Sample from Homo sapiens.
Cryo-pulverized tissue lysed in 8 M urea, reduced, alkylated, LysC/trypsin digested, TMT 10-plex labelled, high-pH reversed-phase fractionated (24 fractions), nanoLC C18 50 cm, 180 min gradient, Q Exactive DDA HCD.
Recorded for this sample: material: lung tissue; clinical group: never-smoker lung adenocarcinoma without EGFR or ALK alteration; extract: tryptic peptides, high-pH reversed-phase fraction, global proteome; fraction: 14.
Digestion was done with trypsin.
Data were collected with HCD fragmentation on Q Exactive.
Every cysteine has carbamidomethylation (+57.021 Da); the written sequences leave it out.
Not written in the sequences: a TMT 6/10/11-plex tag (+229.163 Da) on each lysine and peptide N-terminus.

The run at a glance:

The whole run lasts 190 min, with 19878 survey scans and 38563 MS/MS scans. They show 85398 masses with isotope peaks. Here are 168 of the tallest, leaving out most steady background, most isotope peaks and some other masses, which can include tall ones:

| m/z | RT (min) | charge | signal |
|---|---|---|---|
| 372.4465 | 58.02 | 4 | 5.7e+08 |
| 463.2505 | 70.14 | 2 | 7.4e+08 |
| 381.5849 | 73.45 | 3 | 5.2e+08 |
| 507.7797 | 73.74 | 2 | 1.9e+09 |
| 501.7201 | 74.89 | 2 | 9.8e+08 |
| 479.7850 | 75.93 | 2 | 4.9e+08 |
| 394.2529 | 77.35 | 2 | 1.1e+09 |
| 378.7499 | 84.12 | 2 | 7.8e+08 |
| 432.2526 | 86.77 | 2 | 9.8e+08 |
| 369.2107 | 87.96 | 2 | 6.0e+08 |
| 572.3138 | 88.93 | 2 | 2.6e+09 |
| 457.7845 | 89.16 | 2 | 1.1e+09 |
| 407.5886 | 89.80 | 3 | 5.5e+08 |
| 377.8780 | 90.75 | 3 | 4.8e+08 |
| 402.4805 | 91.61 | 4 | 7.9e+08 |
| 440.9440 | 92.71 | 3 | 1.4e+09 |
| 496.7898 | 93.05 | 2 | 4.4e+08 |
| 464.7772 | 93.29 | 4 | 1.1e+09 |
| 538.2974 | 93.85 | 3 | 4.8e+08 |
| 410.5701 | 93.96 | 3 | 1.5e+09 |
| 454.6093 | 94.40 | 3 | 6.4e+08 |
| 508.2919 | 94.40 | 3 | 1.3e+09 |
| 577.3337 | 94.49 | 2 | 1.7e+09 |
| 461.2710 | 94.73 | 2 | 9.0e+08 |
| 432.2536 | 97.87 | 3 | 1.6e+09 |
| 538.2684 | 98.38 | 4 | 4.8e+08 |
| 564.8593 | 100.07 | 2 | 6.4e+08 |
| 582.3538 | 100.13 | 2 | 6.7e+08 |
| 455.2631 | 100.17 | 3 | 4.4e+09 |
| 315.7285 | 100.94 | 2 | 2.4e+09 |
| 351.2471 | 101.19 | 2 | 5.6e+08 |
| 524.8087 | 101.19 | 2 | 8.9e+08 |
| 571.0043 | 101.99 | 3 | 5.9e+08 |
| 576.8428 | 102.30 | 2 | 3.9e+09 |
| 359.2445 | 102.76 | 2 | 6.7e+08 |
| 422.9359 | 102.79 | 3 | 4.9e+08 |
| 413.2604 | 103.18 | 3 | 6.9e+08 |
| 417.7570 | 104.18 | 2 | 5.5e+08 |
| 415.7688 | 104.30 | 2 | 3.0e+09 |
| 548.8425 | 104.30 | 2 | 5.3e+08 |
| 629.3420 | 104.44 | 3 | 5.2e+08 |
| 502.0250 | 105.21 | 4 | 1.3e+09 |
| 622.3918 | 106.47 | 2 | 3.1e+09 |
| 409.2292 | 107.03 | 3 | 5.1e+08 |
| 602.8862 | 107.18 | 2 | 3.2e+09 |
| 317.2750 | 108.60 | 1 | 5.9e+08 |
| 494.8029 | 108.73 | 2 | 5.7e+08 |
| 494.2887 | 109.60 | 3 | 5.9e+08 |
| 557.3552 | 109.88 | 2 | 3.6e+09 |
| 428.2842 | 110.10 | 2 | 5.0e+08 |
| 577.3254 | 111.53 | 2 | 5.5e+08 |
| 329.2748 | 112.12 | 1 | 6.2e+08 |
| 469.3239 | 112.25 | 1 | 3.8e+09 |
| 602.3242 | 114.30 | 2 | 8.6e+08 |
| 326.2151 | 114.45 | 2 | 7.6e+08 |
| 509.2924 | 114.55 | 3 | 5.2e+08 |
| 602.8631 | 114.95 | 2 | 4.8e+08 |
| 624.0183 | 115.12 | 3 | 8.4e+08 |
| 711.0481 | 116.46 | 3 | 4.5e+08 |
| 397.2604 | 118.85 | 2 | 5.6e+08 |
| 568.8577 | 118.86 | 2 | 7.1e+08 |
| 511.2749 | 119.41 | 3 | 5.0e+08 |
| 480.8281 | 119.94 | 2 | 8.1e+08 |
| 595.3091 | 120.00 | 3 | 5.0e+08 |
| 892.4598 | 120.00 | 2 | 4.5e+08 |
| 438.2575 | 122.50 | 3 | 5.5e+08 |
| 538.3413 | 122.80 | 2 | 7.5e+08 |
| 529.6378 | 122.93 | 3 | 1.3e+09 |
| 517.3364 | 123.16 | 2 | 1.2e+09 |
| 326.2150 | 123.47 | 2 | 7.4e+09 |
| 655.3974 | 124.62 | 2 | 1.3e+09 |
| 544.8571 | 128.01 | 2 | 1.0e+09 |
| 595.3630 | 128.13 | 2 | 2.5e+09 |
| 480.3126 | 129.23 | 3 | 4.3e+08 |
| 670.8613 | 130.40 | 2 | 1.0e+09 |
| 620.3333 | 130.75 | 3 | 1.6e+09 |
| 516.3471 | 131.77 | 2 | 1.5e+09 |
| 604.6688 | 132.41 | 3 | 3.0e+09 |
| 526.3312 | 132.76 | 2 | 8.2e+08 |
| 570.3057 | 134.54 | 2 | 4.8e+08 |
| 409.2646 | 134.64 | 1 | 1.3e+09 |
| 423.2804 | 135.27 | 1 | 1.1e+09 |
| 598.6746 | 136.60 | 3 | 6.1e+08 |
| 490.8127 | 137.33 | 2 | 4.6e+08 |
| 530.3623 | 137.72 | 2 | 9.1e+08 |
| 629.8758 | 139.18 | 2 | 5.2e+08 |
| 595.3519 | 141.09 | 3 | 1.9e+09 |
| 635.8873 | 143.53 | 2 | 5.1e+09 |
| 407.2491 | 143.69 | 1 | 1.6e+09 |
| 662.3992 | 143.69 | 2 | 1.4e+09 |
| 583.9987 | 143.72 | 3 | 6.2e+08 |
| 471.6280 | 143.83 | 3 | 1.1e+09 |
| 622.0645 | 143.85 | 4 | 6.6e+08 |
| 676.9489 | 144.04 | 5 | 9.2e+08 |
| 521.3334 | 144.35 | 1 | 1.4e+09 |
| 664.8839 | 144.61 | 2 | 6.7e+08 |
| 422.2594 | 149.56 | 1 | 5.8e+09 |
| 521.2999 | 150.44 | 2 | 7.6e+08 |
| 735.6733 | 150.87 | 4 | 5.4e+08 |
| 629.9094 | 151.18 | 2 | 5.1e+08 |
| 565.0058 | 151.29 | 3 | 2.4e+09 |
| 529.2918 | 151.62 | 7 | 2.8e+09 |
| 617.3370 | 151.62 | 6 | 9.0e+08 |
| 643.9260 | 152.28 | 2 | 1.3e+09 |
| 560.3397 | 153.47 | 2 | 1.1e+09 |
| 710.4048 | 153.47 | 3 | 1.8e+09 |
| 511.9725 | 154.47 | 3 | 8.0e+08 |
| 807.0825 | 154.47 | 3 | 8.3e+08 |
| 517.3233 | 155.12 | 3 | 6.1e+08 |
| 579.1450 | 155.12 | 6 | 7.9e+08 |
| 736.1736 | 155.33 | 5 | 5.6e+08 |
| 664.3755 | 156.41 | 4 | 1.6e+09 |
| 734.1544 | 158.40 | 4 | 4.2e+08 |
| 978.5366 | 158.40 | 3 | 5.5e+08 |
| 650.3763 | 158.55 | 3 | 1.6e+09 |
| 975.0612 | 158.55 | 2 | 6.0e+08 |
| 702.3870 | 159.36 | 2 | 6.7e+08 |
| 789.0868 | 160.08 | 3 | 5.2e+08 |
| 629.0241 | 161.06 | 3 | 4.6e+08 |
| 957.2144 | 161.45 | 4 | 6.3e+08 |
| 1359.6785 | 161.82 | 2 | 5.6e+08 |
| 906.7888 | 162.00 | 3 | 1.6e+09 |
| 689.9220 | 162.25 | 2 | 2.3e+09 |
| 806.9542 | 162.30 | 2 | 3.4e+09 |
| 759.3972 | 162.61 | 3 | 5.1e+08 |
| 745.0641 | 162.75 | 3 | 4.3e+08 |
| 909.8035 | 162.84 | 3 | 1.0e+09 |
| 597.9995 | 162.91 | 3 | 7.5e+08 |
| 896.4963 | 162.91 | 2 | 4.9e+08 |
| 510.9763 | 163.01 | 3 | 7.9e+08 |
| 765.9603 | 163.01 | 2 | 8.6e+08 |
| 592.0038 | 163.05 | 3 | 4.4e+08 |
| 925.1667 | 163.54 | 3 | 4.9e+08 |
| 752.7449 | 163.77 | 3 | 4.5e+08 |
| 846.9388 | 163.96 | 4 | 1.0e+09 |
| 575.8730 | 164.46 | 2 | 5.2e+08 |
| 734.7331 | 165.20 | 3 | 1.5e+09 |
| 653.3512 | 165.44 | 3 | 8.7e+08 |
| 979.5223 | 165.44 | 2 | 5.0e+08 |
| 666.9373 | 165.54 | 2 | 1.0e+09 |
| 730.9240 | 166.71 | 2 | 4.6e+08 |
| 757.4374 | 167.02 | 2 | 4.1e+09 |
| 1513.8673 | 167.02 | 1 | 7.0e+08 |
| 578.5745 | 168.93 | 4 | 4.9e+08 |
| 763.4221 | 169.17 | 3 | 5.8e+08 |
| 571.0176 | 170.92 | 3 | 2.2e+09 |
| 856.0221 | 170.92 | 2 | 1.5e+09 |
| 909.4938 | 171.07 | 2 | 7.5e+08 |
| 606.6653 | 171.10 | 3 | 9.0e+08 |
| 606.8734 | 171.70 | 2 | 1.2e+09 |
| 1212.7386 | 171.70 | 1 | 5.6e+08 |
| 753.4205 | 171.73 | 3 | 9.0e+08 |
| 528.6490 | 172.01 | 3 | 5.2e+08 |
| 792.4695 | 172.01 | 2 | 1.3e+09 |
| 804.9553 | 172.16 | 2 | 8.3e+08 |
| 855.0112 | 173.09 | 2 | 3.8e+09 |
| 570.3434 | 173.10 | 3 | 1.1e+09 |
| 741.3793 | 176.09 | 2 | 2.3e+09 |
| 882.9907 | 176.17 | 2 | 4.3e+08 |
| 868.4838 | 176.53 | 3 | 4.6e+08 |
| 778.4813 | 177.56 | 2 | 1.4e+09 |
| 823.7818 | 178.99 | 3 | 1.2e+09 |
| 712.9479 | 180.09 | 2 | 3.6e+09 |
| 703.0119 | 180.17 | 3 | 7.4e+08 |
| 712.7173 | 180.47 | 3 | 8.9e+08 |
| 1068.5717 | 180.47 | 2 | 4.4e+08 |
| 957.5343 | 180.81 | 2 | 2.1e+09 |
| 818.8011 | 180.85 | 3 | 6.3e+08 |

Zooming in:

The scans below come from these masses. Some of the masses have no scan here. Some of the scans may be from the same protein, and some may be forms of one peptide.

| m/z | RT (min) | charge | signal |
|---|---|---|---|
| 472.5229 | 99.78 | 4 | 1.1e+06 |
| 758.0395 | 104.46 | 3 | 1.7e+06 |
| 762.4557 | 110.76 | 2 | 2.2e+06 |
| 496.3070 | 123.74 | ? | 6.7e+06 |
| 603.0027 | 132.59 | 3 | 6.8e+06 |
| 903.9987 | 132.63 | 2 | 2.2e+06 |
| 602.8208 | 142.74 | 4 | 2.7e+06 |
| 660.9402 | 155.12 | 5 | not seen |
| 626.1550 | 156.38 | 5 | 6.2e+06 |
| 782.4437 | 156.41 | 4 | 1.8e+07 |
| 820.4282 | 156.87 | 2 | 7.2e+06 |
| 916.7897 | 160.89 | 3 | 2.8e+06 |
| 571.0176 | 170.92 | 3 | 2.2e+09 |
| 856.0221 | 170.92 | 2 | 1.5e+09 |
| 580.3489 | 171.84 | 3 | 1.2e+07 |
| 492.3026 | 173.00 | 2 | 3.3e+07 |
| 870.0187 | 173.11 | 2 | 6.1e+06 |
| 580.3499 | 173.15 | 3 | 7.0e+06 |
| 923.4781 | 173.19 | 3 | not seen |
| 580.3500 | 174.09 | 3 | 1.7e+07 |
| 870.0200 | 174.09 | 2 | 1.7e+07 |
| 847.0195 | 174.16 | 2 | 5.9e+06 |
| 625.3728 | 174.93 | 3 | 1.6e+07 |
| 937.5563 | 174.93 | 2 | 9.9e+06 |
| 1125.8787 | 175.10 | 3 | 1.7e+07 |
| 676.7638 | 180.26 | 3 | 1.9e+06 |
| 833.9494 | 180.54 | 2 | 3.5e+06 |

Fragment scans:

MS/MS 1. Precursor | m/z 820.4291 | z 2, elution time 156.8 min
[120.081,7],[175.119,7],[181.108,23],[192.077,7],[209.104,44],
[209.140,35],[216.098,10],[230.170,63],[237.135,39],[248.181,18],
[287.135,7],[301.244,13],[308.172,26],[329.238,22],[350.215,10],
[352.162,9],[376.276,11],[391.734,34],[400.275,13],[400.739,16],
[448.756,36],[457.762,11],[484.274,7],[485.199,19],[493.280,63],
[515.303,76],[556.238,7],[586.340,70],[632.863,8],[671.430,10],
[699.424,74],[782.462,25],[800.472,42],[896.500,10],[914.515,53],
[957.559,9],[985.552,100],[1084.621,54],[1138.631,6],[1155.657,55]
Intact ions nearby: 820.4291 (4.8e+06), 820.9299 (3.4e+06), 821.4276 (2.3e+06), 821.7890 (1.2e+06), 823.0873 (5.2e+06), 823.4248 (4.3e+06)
Candidate peptides:
- VADALTNAVAHVDD (prob. 0.99)
From: Hemoglobin subunit alpha (HBA1, P69905) (or a close relative)
Fragment matches: 485.20 = y4 | 556.24 = y5 | 329.24 = b1 | 400.28 = b2 | 515.30 = b3 | 586.34 = b4 | 699.42 = b5 | 800.47 = b6 | 914.52 = b7 | 985.55 = b8 | 1084.62 = b9 | 1155.66 = b10 | 782.46 = b6-18 | 896.50 = b7-18 | 1138.63 = b10-17 | 301.24 = a1 | 671.43 = a5 | 957.56 = a8 | 181.11 = int AH-28 | 209.10 = int AH | 209.14 = int HV-28 | 216.10 = int TN | 237.14 = int HV | 287.14 = int TNA | 308.17 = int VAH | 352.16 = int HVD | 230.17 = cleaved tag

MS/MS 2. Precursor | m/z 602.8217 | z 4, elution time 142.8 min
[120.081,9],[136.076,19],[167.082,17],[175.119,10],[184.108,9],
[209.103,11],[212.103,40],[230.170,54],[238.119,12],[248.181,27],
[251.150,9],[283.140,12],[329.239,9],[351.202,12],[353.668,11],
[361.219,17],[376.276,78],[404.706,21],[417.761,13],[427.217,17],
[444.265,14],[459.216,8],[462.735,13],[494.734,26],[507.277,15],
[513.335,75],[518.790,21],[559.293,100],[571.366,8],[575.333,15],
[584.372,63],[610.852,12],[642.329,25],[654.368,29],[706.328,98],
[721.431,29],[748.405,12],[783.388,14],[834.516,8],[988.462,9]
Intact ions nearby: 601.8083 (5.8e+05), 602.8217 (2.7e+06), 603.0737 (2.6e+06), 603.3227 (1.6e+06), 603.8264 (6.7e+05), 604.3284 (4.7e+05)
Candidate peptides:
- VDDM[Oxidation]PNALSALSDLHAHK (prob. 0.99)
From: Hemoglobin subunit alpha (HBA1, P69905) (or a close relative)
Fragment matches: 376.28 = y1 | 513.34 = y2 | 584.37 = y3 | 721.43 = y4 | 361.22 = y4^2 | 834.52 = y5 | 417.76 = y5^2 | 518.79 = y7^2 | 575.33 = y8^2 | 610.85 = y9^2 | 654.37 = y10^2 | 329.24 = b1 | 444.27 = b2 | 559.29 = b3 | 706.33 = b4 | 988.46 = b7 | 642.33 = b4-64 | 184.11 = int PN-28 | 209.10 = int HA | 212.10 = int PN | 251.15 = int LH | 283.14 = int PNA | 230.17 = cleaved tag

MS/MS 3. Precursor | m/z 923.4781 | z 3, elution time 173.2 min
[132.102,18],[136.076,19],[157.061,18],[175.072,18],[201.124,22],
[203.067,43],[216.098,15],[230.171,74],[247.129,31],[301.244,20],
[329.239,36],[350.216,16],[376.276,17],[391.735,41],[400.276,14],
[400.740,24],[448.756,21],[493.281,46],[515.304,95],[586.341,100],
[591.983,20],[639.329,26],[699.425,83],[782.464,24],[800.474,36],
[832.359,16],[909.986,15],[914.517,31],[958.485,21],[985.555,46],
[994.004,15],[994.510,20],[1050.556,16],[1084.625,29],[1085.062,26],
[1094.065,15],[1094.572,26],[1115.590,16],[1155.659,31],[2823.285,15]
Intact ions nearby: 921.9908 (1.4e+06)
Against scan 1, the neutral mass is about 1128.57 Da heavier. Recurring here: that scan's b3, b4, b5, b6, b7, b8, b9 and b10.
Candidate peptides:
- VADALTNAVAHVDDM[Oxidation]PNALSALSDL (prob. 0.80)
- VADALTNAVAHVDDMP[Oxidation]NALSALSDL (prob. 0.10)
The fragments leave the site open.
From: Hemoglobin subunit alpha (HBA1, P69905) (or a close relative)
Fragment matches (first sequence): 132.10 = y1 | 247.13 = y2 | 329.24 = b1 | 400.28 = b2 | 515.30 = b3 | 586.34 = b4 | 699.43 = b5 | 800.47 = b6 | 914.52 = b7 | 985.56 = b8 | 1084.63 = b9 | 1155.66 = b10 | 782.46 = b6-18 | 301.24 = a1 | 175.07 = int SD-28 | 201.12 = int LS | 203.07 = int SD | 216.10 = int TN | 230.17 = cleaved tag

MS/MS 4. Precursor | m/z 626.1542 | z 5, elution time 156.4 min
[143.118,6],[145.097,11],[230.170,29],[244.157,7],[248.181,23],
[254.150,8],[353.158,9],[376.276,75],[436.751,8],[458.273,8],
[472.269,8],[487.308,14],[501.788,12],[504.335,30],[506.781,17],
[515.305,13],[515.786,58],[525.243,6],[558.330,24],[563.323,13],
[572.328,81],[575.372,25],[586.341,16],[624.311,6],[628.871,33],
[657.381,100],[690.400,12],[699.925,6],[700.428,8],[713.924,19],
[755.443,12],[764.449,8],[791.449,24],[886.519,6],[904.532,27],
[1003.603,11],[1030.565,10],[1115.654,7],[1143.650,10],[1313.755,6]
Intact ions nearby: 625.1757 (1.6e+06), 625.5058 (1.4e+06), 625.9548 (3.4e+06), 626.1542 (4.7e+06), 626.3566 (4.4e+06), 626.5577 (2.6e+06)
Candidate peptides:
- RQFPNASLIGLTATATNHVLTDAQK as its M+1 isotope (prob. 0.85)
- RQFPNASLIGLTATATN[Deamidated]HVLTDAQK (prob. 0.15)
The extra dalton could be deamidation or an isotope peak.
From: ATP-dependent DNA helicase Q1 (RECQL, P46063)
Fragment matches (first sequence): 376.28 = y1 | 504.34 = y2 | 575.37 = y3 | 690.40 = y4 | 791.45 = y5 | 904.53 = y6 | 1003.60 = y7 | 436.75 = b5^2 | 472.27 = b6^2 | 1030.57 = b7 | 515.79 = b7^2 | 1143.65 = b8 | 572.33 = b8^2 | 628.87 = b9^2 | 1313.76 = b10 | 657.38 = b10^2 | 713.92 = b11^2 | 764.45 = b12^2 | 487.31 = y2-17 | 244.16 = y2-17^2 | 886.52 = y6-18 | 506.78 = b7-18^2 | 563.32 = b8-18^2 | 755.44 = b12-18^2 | 1115.65 = a8 | 353.16 = int TNH | 230.17 = cleaved tag

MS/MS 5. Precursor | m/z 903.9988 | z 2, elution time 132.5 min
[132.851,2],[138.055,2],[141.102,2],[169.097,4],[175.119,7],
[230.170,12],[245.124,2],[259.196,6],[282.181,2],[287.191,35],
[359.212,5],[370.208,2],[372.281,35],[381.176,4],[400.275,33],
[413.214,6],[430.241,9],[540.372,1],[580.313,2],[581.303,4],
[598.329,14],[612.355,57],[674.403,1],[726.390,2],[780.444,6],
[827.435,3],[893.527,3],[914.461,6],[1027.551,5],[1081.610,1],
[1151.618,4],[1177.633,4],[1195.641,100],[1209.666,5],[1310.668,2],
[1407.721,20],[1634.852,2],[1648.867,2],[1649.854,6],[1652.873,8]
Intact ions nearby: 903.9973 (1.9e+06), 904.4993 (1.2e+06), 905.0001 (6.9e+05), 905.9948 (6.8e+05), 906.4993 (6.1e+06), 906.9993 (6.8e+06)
Candidate peptides:
- GLPDPALSTQPAPASR (prob. 0.99)
From: Pro-interleukin-16 (IL16, Q14005)
Fragment matches: 175.12 = y1 | 430.24 = y4 | 598.33 = y6 | 726.39 = y7 | 827.44 = y8 | 914.46 = y9 | 1027.55 = y10 | 1195.64 = y12 | 1310.67 = y13 | 1407.72 = y14 | 287.19 = b1 | 400.28 = b2 | 612.36 = b4 | 780.44 = b6 | 893.53 = b7 | 1081.61 = b9 | 1209.67 = b10 | 245.12 = y2-17 | 413.21 = y4-17 | 581.30 = y6-17 | 1177.63 = y12-18 | 259.20 = a1 | 372.28 = a2 | 141.10 = int PA-28 | 169.10 = int PA | 282.18 = int PAL | 381.18 = int PDPA | 230.17 = cleaved tag

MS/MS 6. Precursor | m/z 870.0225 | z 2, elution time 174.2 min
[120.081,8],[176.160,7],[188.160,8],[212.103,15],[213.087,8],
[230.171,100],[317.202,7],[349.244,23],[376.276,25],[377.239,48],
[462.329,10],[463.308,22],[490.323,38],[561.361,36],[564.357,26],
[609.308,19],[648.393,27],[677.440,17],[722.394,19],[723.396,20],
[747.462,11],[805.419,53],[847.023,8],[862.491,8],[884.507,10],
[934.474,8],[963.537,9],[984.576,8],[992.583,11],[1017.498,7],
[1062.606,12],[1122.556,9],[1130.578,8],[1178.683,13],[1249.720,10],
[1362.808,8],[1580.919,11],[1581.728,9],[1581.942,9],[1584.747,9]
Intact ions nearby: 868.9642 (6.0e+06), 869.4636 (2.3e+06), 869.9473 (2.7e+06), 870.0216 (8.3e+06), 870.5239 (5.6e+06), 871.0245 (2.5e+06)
Candidate peptides:
- FLASVS[Formyl]TVLTSK (prob. 0.85)
From: Hemoglobin subunit alpha (HBA1, P69905) (or a close relative)
Fragment matches: 376.28 = y1 | 463.31 = y2 | 564.36 = y3 | 677.44 = y4 | 992.58 = y7 | 1178.68 = y9 | 1249.72 = y10 | 1362.81 = y11 | 377.24 = b1 | 490.32 = b2 | 561.36 = b3 | 648.39 = b4 | 747.46 = b5 | 862.49 = b6 | 963.54 = b7 | 1062.61 = b8 | 349.24 = a1 | 462.33 = a2 | 120.08 = immonium F | 230.17 = cleaved tag

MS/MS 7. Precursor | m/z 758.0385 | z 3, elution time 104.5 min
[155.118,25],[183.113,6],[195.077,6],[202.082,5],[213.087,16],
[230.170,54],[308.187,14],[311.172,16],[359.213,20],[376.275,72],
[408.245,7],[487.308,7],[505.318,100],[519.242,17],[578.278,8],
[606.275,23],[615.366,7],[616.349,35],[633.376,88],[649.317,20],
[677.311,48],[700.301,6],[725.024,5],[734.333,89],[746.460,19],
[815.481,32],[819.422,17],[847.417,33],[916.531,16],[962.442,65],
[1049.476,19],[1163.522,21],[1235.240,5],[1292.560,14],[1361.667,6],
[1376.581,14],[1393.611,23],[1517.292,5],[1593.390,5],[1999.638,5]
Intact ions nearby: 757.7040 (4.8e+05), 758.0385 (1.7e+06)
Candidate peptides:
- ECSAGLDSNEM[Oxidation]SLQEK (prob. 0.90)
From: HEAT repeat-containing protein 3 (HEATR3, Q7Z4Q2)
Fragment matches: 376.28 = y1 | 505.32 = y2 | 633.38 = y3 | 746.46 = y4 | 359.21 = b1 | 519.24 = b2 | 606.28 = b3 | 677.31 = b4 | 734.33 = b5 | 847.42 = b6 | 962.44 = b7 | 1049.48 = b8 | 1163.52 = b9 | 1292.56 = b10 | 487.31 = y2-18 | 615.37 = y3-18 | 616.35 = y3-17 | 308.19 = y3-18^2 | 815.48 = y5-18 | 408.25 = y5-18^2 | 916.53 = y6-64 | 1361.67 = y10-64 | 578.28 = a3 | 649.32 = a4 | 819.42 = a6 | 202.08 = int SN | 230.17 = cleaved tag

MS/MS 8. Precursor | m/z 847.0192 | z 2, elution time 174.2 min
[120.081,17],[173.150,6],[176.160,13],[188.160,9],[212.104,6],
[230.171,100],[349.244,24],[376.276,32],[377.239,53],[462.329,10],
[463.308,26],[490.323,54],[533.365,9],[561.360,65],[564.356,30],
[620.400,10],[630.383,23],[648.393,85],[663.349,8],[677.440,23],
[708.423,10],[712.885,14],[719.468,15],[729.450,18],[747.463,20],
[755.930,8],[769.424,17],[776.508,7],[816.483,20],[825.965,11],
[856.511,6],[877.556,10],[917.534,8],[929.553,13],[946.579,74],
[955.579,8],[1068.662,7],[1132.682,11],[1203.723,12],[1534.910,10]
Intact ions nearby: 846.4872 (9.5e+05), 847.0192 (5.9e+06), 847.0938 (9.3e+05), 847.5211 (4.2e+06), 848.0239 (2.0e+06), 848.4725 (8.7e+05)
Compared with scan 6, this peptide measures about 46.01 Da lighter. Shared peaks include that scan's b2, b3, b4, b5, y1, y2, y3 and y4. Moved by the same mass: that scan's b6 to 816.48, b7 to 917.53, y7 to 946.58, y9 to 1132.68, y10 to 1203.72.
Candidate peptides:
- FLASVS[Dehydrated]TVLTSK (prob. 0.90)
From: Hemoglobin subunit alpha (HBA1, P69905) (or a close relative)
Fragment matches: 376.28 = y1 | 463.31 = y2 | 564.36 = y3 | 677.44 = y4 | 776.51 = y5 | 877.56 = y6 | 946.58 = y7 | 1132.68 = y9 | 1203.72 = y10 | 377.24 = b1 | 490.32 = b2 | 561.36 = b3 | 648.39 = b4 | 747.46 = b5 | 816.48 = b6 | 917.53 = b7 | 929.55 = y7-17 | 630.38 = b4-18 | 729.45 = b5-18 | 349.24 = a1 | 462.33 = a2 | 533.37 = a3 | 620.40 = a4 | 719.47 = a5 | 120.08 = immonium F | 230.17 = cleaved tag

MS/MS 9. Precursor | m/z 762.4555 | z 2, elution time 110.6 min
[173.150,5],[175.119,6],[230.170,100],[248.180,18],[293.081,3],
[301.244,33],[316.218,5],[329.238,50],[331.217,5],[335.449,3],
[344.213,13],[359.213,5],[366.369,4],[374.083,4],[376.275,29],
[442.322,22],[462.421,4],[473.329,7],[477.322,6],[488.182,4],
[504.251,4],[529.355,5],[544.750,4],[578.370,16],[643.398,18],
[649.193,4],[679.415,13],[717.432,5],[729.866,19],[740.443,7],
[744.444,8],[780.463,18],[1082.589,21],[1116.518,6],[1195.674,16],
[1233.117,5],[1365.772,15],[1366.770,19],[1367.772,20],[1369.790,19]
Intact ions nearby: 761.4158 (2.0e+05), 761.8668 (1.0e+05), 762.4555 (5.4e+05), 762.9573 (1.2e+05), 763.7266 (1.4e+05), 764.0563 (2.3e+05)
Candidate peptides:
- VLSNTTTTTK (prob. 0.99)
From: NBAS subunit of NRZ tethering complex (NBAS, A2RRP1)
Fragment matches: 376.28 = y1 | 477.32 = y2 | 578.37 = y3 | 679.42 = y4 | 780.46 = y5 | 1082.59 = y8 | 1195.67 = y9 | 329.24 = b1 | 442.32 = b2 | 529.36 = b3 | 643.40 = b4 | 744.44 = b5 | 301.24 = a1 | 230.17 = cleaved tag

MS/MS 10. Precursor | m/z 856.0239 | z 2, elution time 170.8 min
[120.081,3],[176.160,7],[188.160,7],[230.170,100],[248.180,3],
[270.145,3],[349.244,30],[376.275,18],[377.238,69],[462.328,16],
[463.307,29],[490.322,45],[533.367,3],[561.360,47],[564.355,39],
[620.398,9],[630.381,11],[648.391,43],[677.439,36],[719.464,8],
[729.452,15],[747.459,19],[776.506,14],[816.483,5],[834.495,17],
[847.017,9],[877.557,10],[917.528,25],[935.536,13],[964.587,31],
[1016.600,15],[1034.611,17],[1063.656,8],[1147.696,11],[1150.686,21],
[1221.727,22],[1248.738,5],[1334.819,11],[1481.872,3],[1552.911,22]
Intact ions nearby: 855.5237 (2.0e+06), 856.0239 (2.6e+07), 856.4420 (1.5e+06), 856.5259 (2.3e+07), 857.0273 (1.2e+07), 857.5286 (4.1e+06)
Compared with scan 8, this peptide measures about 18.01 Da heavier. Shared peaks include scan 8's b4, b5, y1, y2, y3, y4, y5 and y6. Moved by the same mass: scan 8's b6 to 834.50, b7 to 935.54, y7 to 964.59, y9 to 1150.69, y10 to 1221.73.
Candidate peptides:
- FLASVSTVLTSK (prob. 0.99)
From: Hemoglobin subunit alpha (HBA1, P69905) (or a close relative)
Fragment matches: 376.28 = y1 | 463.31 = y2 | 564.36 = y3 | 677.44 = y4 | 776.51 = y5 | 877.56 = y6 | 964.59 = y7 | 1063.66 = y8 | 1150.69 = y9 | 1221.73 = y10 | 1334.82 = y11 | 377.24 = b1 | 490.32 = b2 | 561.36 = b3 | 648.39 = b4 | 747.46 = b5 | 834.50 = b6 | 935.54 = b7 | 1034.61 = b8 | 1147.70 = b9 | 1248.74 = b10 | 630.38 = b4-18 | 729.45 = b5-18 | 816.48 = b6-18 | 917.53 = b7-18 | 1016.60 = b8-18 | 349.24 = a1 | 462.33 = a2 | 533.37 = a3 | 620.40 = a4 | 719.46 = a5 | 847.02 = parent-18^2 | 120.08 = immonium F | 230.17 = cleaved tag

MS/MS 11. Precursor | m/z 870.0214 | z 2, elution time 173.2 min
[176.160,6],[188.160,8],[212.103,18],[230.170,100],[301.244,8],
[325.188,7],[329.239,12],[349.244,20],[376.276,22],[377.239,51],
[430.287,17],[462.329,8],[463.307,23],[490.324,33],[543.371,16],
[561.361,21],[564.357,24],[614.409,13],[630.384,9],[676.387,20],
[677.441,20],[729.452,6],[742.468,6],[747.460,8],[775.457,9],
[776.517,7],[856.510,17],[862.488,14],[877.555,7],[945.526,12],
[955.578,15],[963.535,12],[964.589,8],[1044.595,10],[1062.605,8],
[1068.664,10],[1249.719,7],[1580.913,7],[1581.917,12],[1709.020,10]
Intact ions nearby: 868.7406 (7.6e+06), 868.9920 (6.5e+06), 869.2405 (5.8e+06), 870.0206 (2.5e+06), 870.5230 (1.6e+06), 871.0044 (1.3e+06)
Same precursor as scan 6. A modification may sit on another residue here, which would move the fragments between the two sites. Recurring here: that scan's b6, b7, b8, y1, y2, y3, y4 and y10.
Candidate peptides:
- FLAS[Formyl]VSTVLTSK (prob. 0.85)
From: Hemoglobin subunit alpha (HBA1, P69905) (or a close relative)
Fragment matches: 376.28 = y1 | 463.31 = y2 | 564.36 = y3 | 677.44 = y4 | 877.56 = y6 | 964.59 = y7 | 1249.72 = y10 | 377.24 = b1 | 490.32 = b2 | 561.36 = b3 | 676.39 = b4 | 775.46 = b5 | 862.49 = b6 | 963.54 = b7 | 1062.61 = b8 | 945.53 = b7-18 | 1044.60 = b8-18 | 349.24 = a1 | 462.33 = a2 | 747.46 = a5 | 230.17 = cleaved tag

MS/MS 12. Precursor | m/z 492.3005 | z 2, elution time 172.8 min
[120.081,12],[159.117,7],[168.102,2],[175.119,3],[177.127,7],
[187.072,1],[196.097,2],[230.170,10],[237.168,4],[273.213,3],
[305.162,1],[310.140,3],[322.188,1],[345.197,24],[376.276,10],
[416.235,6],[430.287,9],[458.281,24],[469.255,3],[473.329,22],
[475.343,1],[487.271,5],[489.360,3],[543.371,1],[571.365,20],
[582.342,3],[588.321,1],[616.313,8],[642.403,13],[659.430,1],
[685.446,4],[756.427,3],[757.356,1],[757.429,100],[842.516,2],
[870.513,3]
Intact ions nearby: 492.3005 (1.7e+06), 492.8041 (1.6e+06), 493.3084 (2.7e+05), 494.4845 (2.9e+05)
Candidate peptides: no reliable match

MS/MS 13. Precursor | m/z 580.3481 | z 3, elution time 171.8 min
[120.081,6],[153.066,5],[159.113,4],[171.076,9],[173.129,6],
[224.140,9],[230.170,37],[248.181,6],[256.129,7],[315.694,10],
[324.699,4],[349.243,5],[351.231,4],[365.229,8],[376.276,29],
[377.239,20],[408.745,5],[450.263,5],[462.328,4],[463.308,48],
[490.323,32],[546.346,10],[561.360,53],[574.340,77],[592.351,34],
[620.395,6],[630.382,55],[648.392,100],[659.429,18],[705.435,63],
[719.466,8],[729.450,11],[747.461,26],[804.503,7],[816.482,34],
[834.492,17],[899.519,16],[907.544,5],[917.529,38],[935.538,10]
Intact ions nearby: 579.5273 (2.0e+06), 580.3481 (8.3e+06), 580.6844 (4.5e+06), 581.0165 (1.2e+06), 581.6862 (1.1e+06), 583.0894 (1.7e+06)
The same neutral mass as scan 11, in a different charge state. A modification may sit on another residue here, which would move the fragments between the two sites. Recurring here: scan 11's b1, b2, b3, y1 and y2.
Candidate peptides:
- FLASVSTVLT[Formyl]SK (prob. 0.90)
From: Hemoglobin subunit alpha (HBA1, P69905) (or a close relative)
Fragment matches: 376.28 = y1 | 463.31 = y2 | 592.35 = y3 | 705.44 = y4 | 804.50 = y5 | 377.24 = b1 | 490.32 = b2 | 561.36 = b3 | 648.39 = b4 | 747.46 = b5 | 834.49 = b6 | 935.54 = b7 | 574.34 = y3-18 | 630.38 = b4-18 | 729.45 = b5-18 | 816.48 = b6-18 | 917.53 = b7-18 | 349.24 = a1 | 462.33 = a2 | 620.40 = a4 | 719.47 = a5 | 907.54 = a7 | 120.08 = immonium F | 230.17 = cleaved tag

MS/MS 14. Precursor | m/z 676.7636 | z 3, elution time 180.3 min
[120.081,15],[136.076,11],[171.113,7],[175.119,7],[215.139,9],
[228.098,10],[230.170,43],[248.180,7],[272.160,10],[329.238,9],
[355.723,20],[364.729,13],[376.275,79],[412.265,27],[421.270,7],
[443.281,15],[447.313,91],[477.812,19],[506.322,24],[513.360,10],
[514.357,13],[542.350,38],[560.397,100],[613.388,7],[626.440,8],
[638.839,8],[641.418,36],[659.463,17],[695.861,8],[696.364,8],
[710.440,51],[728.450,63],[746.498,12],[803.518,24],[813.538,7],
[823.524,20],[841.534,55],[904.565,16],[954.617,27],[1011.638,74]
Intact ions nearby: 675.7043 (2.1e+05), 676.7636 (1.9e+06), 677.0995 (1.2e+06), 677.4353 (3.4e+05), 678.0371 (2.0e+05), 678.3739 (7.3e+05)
Candidate peptides:
- VNVVSILGITGSVLAK (prob. 0.99)
From: HEAT repeat-containing protein 3 (HEATR3, Q7Z4Q2)
Fragment matches: 376.28 = y1 | 447.31 = y2 | 560.40 = y3 | 659.46 = y4 | 746.50 = y5 | 803.52 = y6 | 904.57 = y7 | 329.24 = b1 | 443.28 = b2 | 542.35 = b3 | 641.42 = b4 | 728.45 = b5 | 841.53 = b6 | 954.62 = b7 | 1011.64 = b8 | 710.44 = b5-18 | 823.52 = b6-18 | 514.36 = a3 | 813.54 = a6 | 171.11 = int LG | 215.14 = int IT | 272.16 = int GIT | 230.17 = cleaved tag

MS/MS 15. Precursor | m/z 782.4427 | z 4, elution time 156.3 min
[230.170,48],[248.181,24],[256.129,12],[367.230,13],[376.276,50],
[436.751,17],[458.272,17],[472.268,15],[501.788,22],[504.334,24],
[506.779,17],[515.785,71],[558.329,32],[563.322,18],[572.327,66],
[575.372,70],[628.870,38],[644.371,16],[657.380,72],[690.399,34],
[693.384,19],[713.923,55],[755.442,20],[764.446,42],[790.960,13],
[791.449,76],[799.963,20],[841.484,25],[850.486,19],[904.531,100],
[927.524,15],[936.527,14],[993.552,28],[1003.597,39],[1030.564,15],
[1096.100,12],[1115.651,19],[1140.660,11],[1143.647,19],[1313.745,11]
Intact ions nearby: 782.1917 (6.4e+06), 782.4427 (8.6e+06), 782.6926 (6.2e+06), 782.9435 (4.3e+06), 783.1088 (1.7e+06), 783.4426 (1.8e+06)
Candidate peptides:
- RQFPNASLIGLTATATNHVLTDAQK as its M+1 isotope (prob. 0.99)
From: ATP-dependent DNA helicase Q1 (RECQL, P46063)
Fragment matches: 376.28 = y1 | 504.33 = y2 | 575.37 = y3 | 690.40 = y4 | 791.45 = y5 | 904.53 = y6 | 1003.60 = y7 | 1140.66 = y8 | 436.75 = b5^2 | 472.27 = b6^2 | 1030.56 = b7 | 515.79 = b7^2 | 1143.65 = b8 | 572.33 = b8^2 | 628.87 = b9^2 | 1313.75 = b10 | 657.38 = b10^2 | 713.92 = b11^2 | 764.45 = b12^2 | 799.96 = b13^2 | 850.49 = b14^2 | 936.53 = b16^2 | 993.55 = b17^2 | 644.37 = b3-17 | 506.78 = b7-18^2 | 563.32 = b8-18^2 | 755.44 = b12-18^2 | 790.96 = b13-18^2 | 841.48 = b14-18^2 | 927.52 = b16-18^2 | 1115.65 = a8 | 230.17 = cleaved tag

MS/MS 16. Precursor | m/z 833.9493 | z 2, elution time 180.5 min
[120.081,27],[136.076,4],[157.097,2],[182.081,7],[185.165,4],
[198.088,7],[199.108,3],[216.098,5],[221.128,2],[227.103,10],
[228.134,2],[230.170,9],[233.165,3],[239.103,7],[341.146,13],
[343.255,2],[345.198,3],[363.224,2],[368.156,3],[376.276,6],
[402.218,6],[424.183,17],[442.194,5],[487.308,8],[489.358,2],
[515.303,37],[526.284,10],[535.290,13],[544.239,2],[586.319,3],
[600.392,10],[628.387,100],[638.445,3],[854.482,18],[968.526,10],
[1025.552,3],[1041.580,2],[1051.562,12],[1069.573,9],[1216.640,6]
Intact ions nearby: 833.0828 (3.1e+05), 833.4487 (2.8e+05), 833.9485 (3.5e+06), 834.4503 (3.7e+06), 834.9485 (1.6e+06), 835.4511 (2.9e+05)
Candidate peptides:
- DGLLPENTFIVGY (prob. 0.99)
From: Glucose-6-phosphate 1-dehydrogenase (G6PD, P11413)
Fragment matches: 182.08 = y1 | 239.10 = y2 | 345.20 = b1 | 402.22 = b2 | 515.30 = b3 | 628.39 = b4 | 854.48 = b6 | 968.53 = b7 | 1069.57 = b8 | 1216.64 = b9 | 1051.56 = b8-18 | 487.31 = a3 | 600.39 = a4 | 1041.58 = a8 | 157.10 = int VG | 198.09 = int NT-18 | 199.11 = int PE-28 | 216.10 = int NT | 227.10 = int PE | 341.15 = int PEN | 442.19 = int PENT | 120.08 = immonium F | 136.08 = immonium Y | 230.17 = cleaved tag

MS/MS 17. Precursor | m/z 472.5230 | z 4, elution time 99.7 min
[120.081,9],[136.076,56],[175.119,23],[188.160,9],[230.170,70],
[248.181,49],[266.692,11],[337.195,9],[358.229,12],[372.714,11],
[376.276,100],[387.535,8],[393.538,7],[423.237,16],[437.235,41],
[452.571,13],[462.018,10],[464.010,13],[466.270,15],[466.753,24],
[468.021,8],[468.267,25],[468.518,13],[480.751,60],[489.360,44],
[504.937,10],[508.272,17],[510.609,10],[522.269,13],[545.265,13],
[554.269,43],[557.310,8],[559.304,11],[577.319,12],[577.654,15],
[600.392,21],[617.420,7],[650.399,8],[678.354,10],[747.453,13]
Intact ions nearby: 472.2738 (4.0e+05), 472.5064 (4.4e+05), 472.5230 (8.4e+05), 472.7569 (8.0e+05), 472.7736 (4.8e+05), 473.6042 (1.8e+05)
Candidate peptides: no reliable match

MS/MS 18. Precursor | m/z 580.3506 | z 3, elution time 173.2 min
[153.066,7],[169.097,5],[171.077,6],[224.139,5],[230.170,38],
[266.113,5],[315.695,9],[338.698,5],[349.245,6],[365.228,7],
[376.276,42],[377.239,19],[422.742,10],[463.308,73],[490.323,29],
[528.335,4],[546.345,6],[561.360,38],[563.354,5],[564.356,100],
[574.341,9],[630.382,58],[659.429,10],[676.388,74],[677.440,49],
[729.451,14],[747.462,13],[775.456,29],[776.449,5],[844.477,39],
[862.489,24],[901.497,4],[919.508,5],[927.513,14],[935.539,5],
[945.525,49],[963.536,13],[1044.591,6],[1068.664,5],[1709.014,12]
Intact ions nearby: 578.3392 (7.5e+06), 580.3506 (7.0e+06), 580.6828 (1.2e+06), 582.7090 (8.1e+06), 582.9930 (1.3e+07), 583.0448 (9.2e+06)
Same neutral mass as scan 6, in a different charge state. A modification may sit on another residue here, which would move the fragments between the two sites. The peaks in common include that scan's b2, b3, b6, b7, y1, y2, y3 and y4.
Candidate peptides:
- FLAS[Formyl]VSTVLTSK (prob. 0.70)
- FLASVS[Formyl]TVLTSK (prob. 0.20)
The fragments leave the site open.
From: Hemoglobin subunit alpha (HBA1, P69905) (or a close relative)
Fragment matches (first sequence): 376.28 = y1 | 463.31 = y2 | 564.36 = y3 | 677.44 = y4 | 377.24 = b1 | 490.32 = b2 | 561.36 = b3 | 676.39 = b4 | 775.46 = b5 | 862.49 = b6 | 963.54 = b7 | 546.35 = y3-18 | 659.43 = y4-18 | 844.48 = b6-18 | 945.53 = b7-18 | 1044.59 = b8-18 | 349.25 = a1 | 747.46 = a5 | 935.54 = a7 | 230.17 = cleaved tag

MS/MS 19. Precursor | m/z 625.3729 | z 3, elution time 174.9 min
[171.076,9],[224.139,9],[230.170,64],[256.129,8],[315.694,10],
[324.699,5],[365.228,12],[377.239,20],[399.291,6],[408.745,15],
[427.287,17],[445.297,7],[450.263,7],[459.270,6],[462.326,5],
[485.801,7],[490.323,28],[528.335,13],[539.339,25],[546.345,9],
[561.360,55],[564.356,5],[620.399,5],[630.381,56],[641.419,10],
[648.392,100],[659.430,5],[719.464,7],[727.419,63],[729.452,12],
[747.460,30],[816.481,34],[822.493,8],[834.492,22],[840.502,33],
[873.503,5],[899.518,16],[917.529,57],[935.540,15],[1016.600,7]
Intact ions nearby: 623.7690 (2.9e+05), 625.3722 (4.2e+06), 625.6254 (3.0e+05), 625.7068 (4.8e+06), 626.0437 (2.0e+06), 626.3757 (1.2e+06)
Compared with scan 10, the neutral mass is about 163.06 Da heavier. The peaks in common include scan 10's b1, b2, b3, b4, b5, b6 and b7. Moved by the same mass: scan 10's y1 to 539.34 (y2 here), y3 to 727.42 (y4 here), y4 to 840.50 (y5 here).
Candidate peptides:
- FLASVSTVLTSKY (prob. 0.99)
From: Hemoglobin subunit alpha (HBA1, P69905) (or a close relative)
Fragment matches: 539.34 = y2 | 727.42 = y4 | 840.50 = y5 | 377.24 = b1 | 490.32 = b2 | 561.36 = b3 | 648.39 = b4 | 747.46 = b5 | 834.49 = b6 | 935.54 = b7 | 822.49 = y5-18 | 630.38 = b4-18 | 729.45 = b5-18 | 816.48 = b6-18 | 917.53 = b7-18 | 1016.60 = b8-18 | 462.33 = a2 | 620.40 = a4 | 719.46 = a5 | 427.29 = int SK-18 | 445.30 = int SK | 528.34 = int TSK-18 | 546.35 = int TSK | 659.43 = int LTSK | 230.17 = cleaved tag

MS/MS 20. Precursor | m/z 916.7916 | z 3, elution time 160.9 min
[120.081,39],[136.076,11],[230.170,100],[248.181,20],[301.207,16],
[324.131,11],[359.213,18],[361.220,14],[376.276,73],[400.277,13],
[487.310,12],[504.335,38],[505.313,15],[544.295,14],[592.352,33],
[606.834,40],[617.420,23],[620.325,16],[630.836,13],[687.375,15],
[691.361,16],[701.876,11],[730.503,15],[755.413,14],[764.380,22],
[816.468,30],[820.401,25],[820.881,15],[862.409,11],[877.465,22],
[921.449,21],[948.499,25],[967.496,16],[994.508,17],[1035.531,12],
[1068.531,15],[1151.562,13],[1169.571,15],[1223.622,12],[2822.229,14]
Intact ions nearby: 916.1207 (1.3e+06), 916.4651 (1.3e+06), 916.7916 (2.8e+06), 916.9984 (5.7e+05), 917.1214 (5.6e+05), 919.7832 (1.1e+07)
Candidate peptides:
- LTGMQN[Deamidated]SLM[Oxidation]MLVDTPDYSEK (prob. 0.35)
- LTGM[Oxidation]QNSLMMLVDTPDYSEK as its M+1 isotope (prob. 0.20)
- LTGMQNSLM[Oxidation]MLVDTPDYSEK as its M+1 isotope (prob. 0.15)
- LTGMQNSLMM[Oxidation]LVDTPDYSEK as its M+1 isotope (prob. 0.10)
From: Conserved oligomeric Golgi complex subunit 7 (COG7, P83436), if the peptide is right
Fragment matches (first sequence): 376.28 = y1 | 505.31 = y2 | 592.35 = y3 | 755.41 = y4 | 967.50 = y6 | 1068.53 = y7 | 487.31 = y2-18 | 136.08 = immonium Y | 230.17 = cleaved tag

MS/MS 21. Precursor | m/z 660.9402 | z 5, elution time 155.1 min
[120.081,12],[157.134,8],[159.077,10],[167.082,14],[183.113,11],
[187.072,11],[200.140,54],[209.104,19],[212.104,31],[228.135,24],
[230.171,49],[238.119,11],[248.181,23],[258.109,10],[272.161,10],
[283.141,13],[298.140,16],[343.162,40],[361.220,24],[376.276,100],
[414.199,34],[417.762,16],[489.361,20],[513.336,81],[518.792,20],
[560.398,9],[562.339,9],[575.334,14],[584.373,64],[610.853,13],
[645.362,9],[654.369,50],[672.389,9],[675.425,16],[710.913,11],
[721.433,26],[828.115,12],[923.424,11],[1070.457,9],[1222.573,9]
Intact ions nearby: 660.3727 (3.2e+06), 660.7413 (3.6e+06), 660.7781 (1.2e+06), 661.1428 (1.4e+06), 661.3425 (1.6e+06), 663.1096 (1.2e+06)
Compared with scan 2, this peptide measures about 892.41 Da heavier. Recurring here: that scan's y3, y4, y4^2, y5^2, y7^2, y8^2, y9^2 and y10^2.
Candidate peptides:
- DALTNAVAHVDDM[Oxidation]PNALSALSDLHAHK (prob. 0.75)
- DALTNAVAHVDDMP[Oxidation]NALSALSDLHAHK (prob. 0.15)
The fragments leave the site open.
From: Hemoglobin subunit alpha (HBA1, P69905) (or a close relative)
Fragment matches (first sequence): 376.28 = y1 | 513.34 = y2 | 584.37 = y3 | 721.43 = y4 | 361.22 = y4^2 | 417.76 = y5^2 | 518.79 = y7^2 | 575.33 = y8^2 | 610.85 = y9^2 | 654.37 = y10^2 | 710.91 = y11^2 | 645.36 = y10-18^2 | 159.08 = int SA | 209.10 = int AH | 212.10 = int PN | 272.16 = int ALS | 283.14 = int PNA | 230.17 = cleaved tag

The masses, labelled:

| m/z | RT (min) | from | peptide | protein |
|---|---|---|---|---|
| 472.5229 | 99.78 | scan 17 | unassigned | - |
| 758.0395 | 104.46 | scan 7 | ECSAGLDSNEM[Oxidation]SLQEK | HEATR3 |
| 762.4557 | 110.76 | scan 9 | VLSNTTTTTK | NBAS |
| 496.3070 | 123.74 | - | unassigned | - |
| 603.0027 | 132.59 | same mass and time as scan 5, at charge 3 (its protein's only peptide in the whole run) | GLPDPALSTQPAPASR | IL16 (rests on one peptide) |
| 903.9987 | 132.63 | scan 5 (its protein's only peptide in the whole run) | GLPDPALSTQPAPASR | IL16 (rests on one peptide) |
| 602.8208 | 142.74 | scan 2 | VDDM[Oxidation]PNALSALSDLHAHK | HBA1 (or a close relative) |
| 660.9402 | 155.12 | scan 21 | DALTNAVAHVDDM[Oxidation]PNALSALSDLHAHK (site uncertain) | HBA1 (or a close relative) |
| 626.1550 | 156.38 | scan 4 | RQFPNASLIGLTATATNHVLTDAQK as its M+1 isotope | RECQL |
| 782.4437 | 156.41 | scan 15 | RQFPNASLIGLTATATNHVLTDAQK as its M+1 isotope | RECQL |
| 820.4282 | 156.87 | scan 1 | VADALTNAVAHVDD | HBA1 (or a close relative) |
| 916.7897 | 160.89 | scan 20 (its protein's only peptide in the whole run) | LTGMQN[Deamidated]SLM[Oxidation]MLVDTPDYSEK (only a guess) | COG7, if the peptide is right (rests on one peptide) |
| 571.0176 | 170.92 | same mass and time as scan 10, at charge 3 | FLASVSTVLTSK | HBA1 (or a close relative) |
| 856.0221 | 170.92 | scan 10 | FLASVSTVLTSK | HBA1 (or a close relative) |
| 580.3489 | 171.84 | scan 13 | FLASVSTVLT[Formyl]SK | HBA1 (or a close relative) |
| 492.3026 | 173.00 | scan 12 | unassigned | - |
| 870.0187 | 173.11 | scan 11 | FLAS[Formyl]VSTVLTSK | HBA1 (or a close relative) |
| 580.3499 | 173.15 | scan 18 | FLAS[Formyl]VSTVLTSK (site uncertain) | HBA1 (or a close relative) |
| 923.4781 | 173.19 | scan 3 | VADALTNAVAHVDDM[Oxidation]PNALSALSDL (site uncertain) | HBA1 (or a close relative) |
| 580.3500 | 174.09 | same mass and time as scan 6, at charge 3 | FLASVS[Formyl]TVLTSK | HBA1 (or a close relative) |
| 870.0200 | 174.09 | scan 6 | FLASVS[Formyl]TVLTSK | HBA1 (or a close relative) |
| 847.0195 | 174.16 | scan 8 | FLASVS[Dehydrated]TVLTSK | HBA1 (or a close relative) |
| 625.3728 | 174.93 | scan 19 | FLASVSTVLTSKY | HBA1 (or a close relative) |
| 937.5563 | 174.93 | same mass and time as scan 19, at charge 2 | FLASVSTVLTSKY | HBA1 (or a close relative) |
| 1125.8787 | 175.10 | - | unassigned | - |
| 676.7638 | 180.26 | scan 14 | VNVVSILGITGSVLAK | HEATR3 |
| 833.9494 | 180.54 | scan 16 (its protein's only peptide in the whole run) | DGLLPENTFIVGY | G6PD (rests on one peptide) |

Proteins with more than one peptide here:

- Scans 1, 2, 3, 6, 8, 10, 11, 13, 18, 19 and 21: 6 peptides of Hemoglobin subunit alpha (HBA1, P69905). These scans cover residues 63-91 and 129-141 of its 142 residues.
- Scans 7 and 14: 2 peptides of HEAT repeat-containing protein 3 (HEATR3, Q7Z4Q2). These scans cover residues 133-148 and 557-572 of its 680 residues.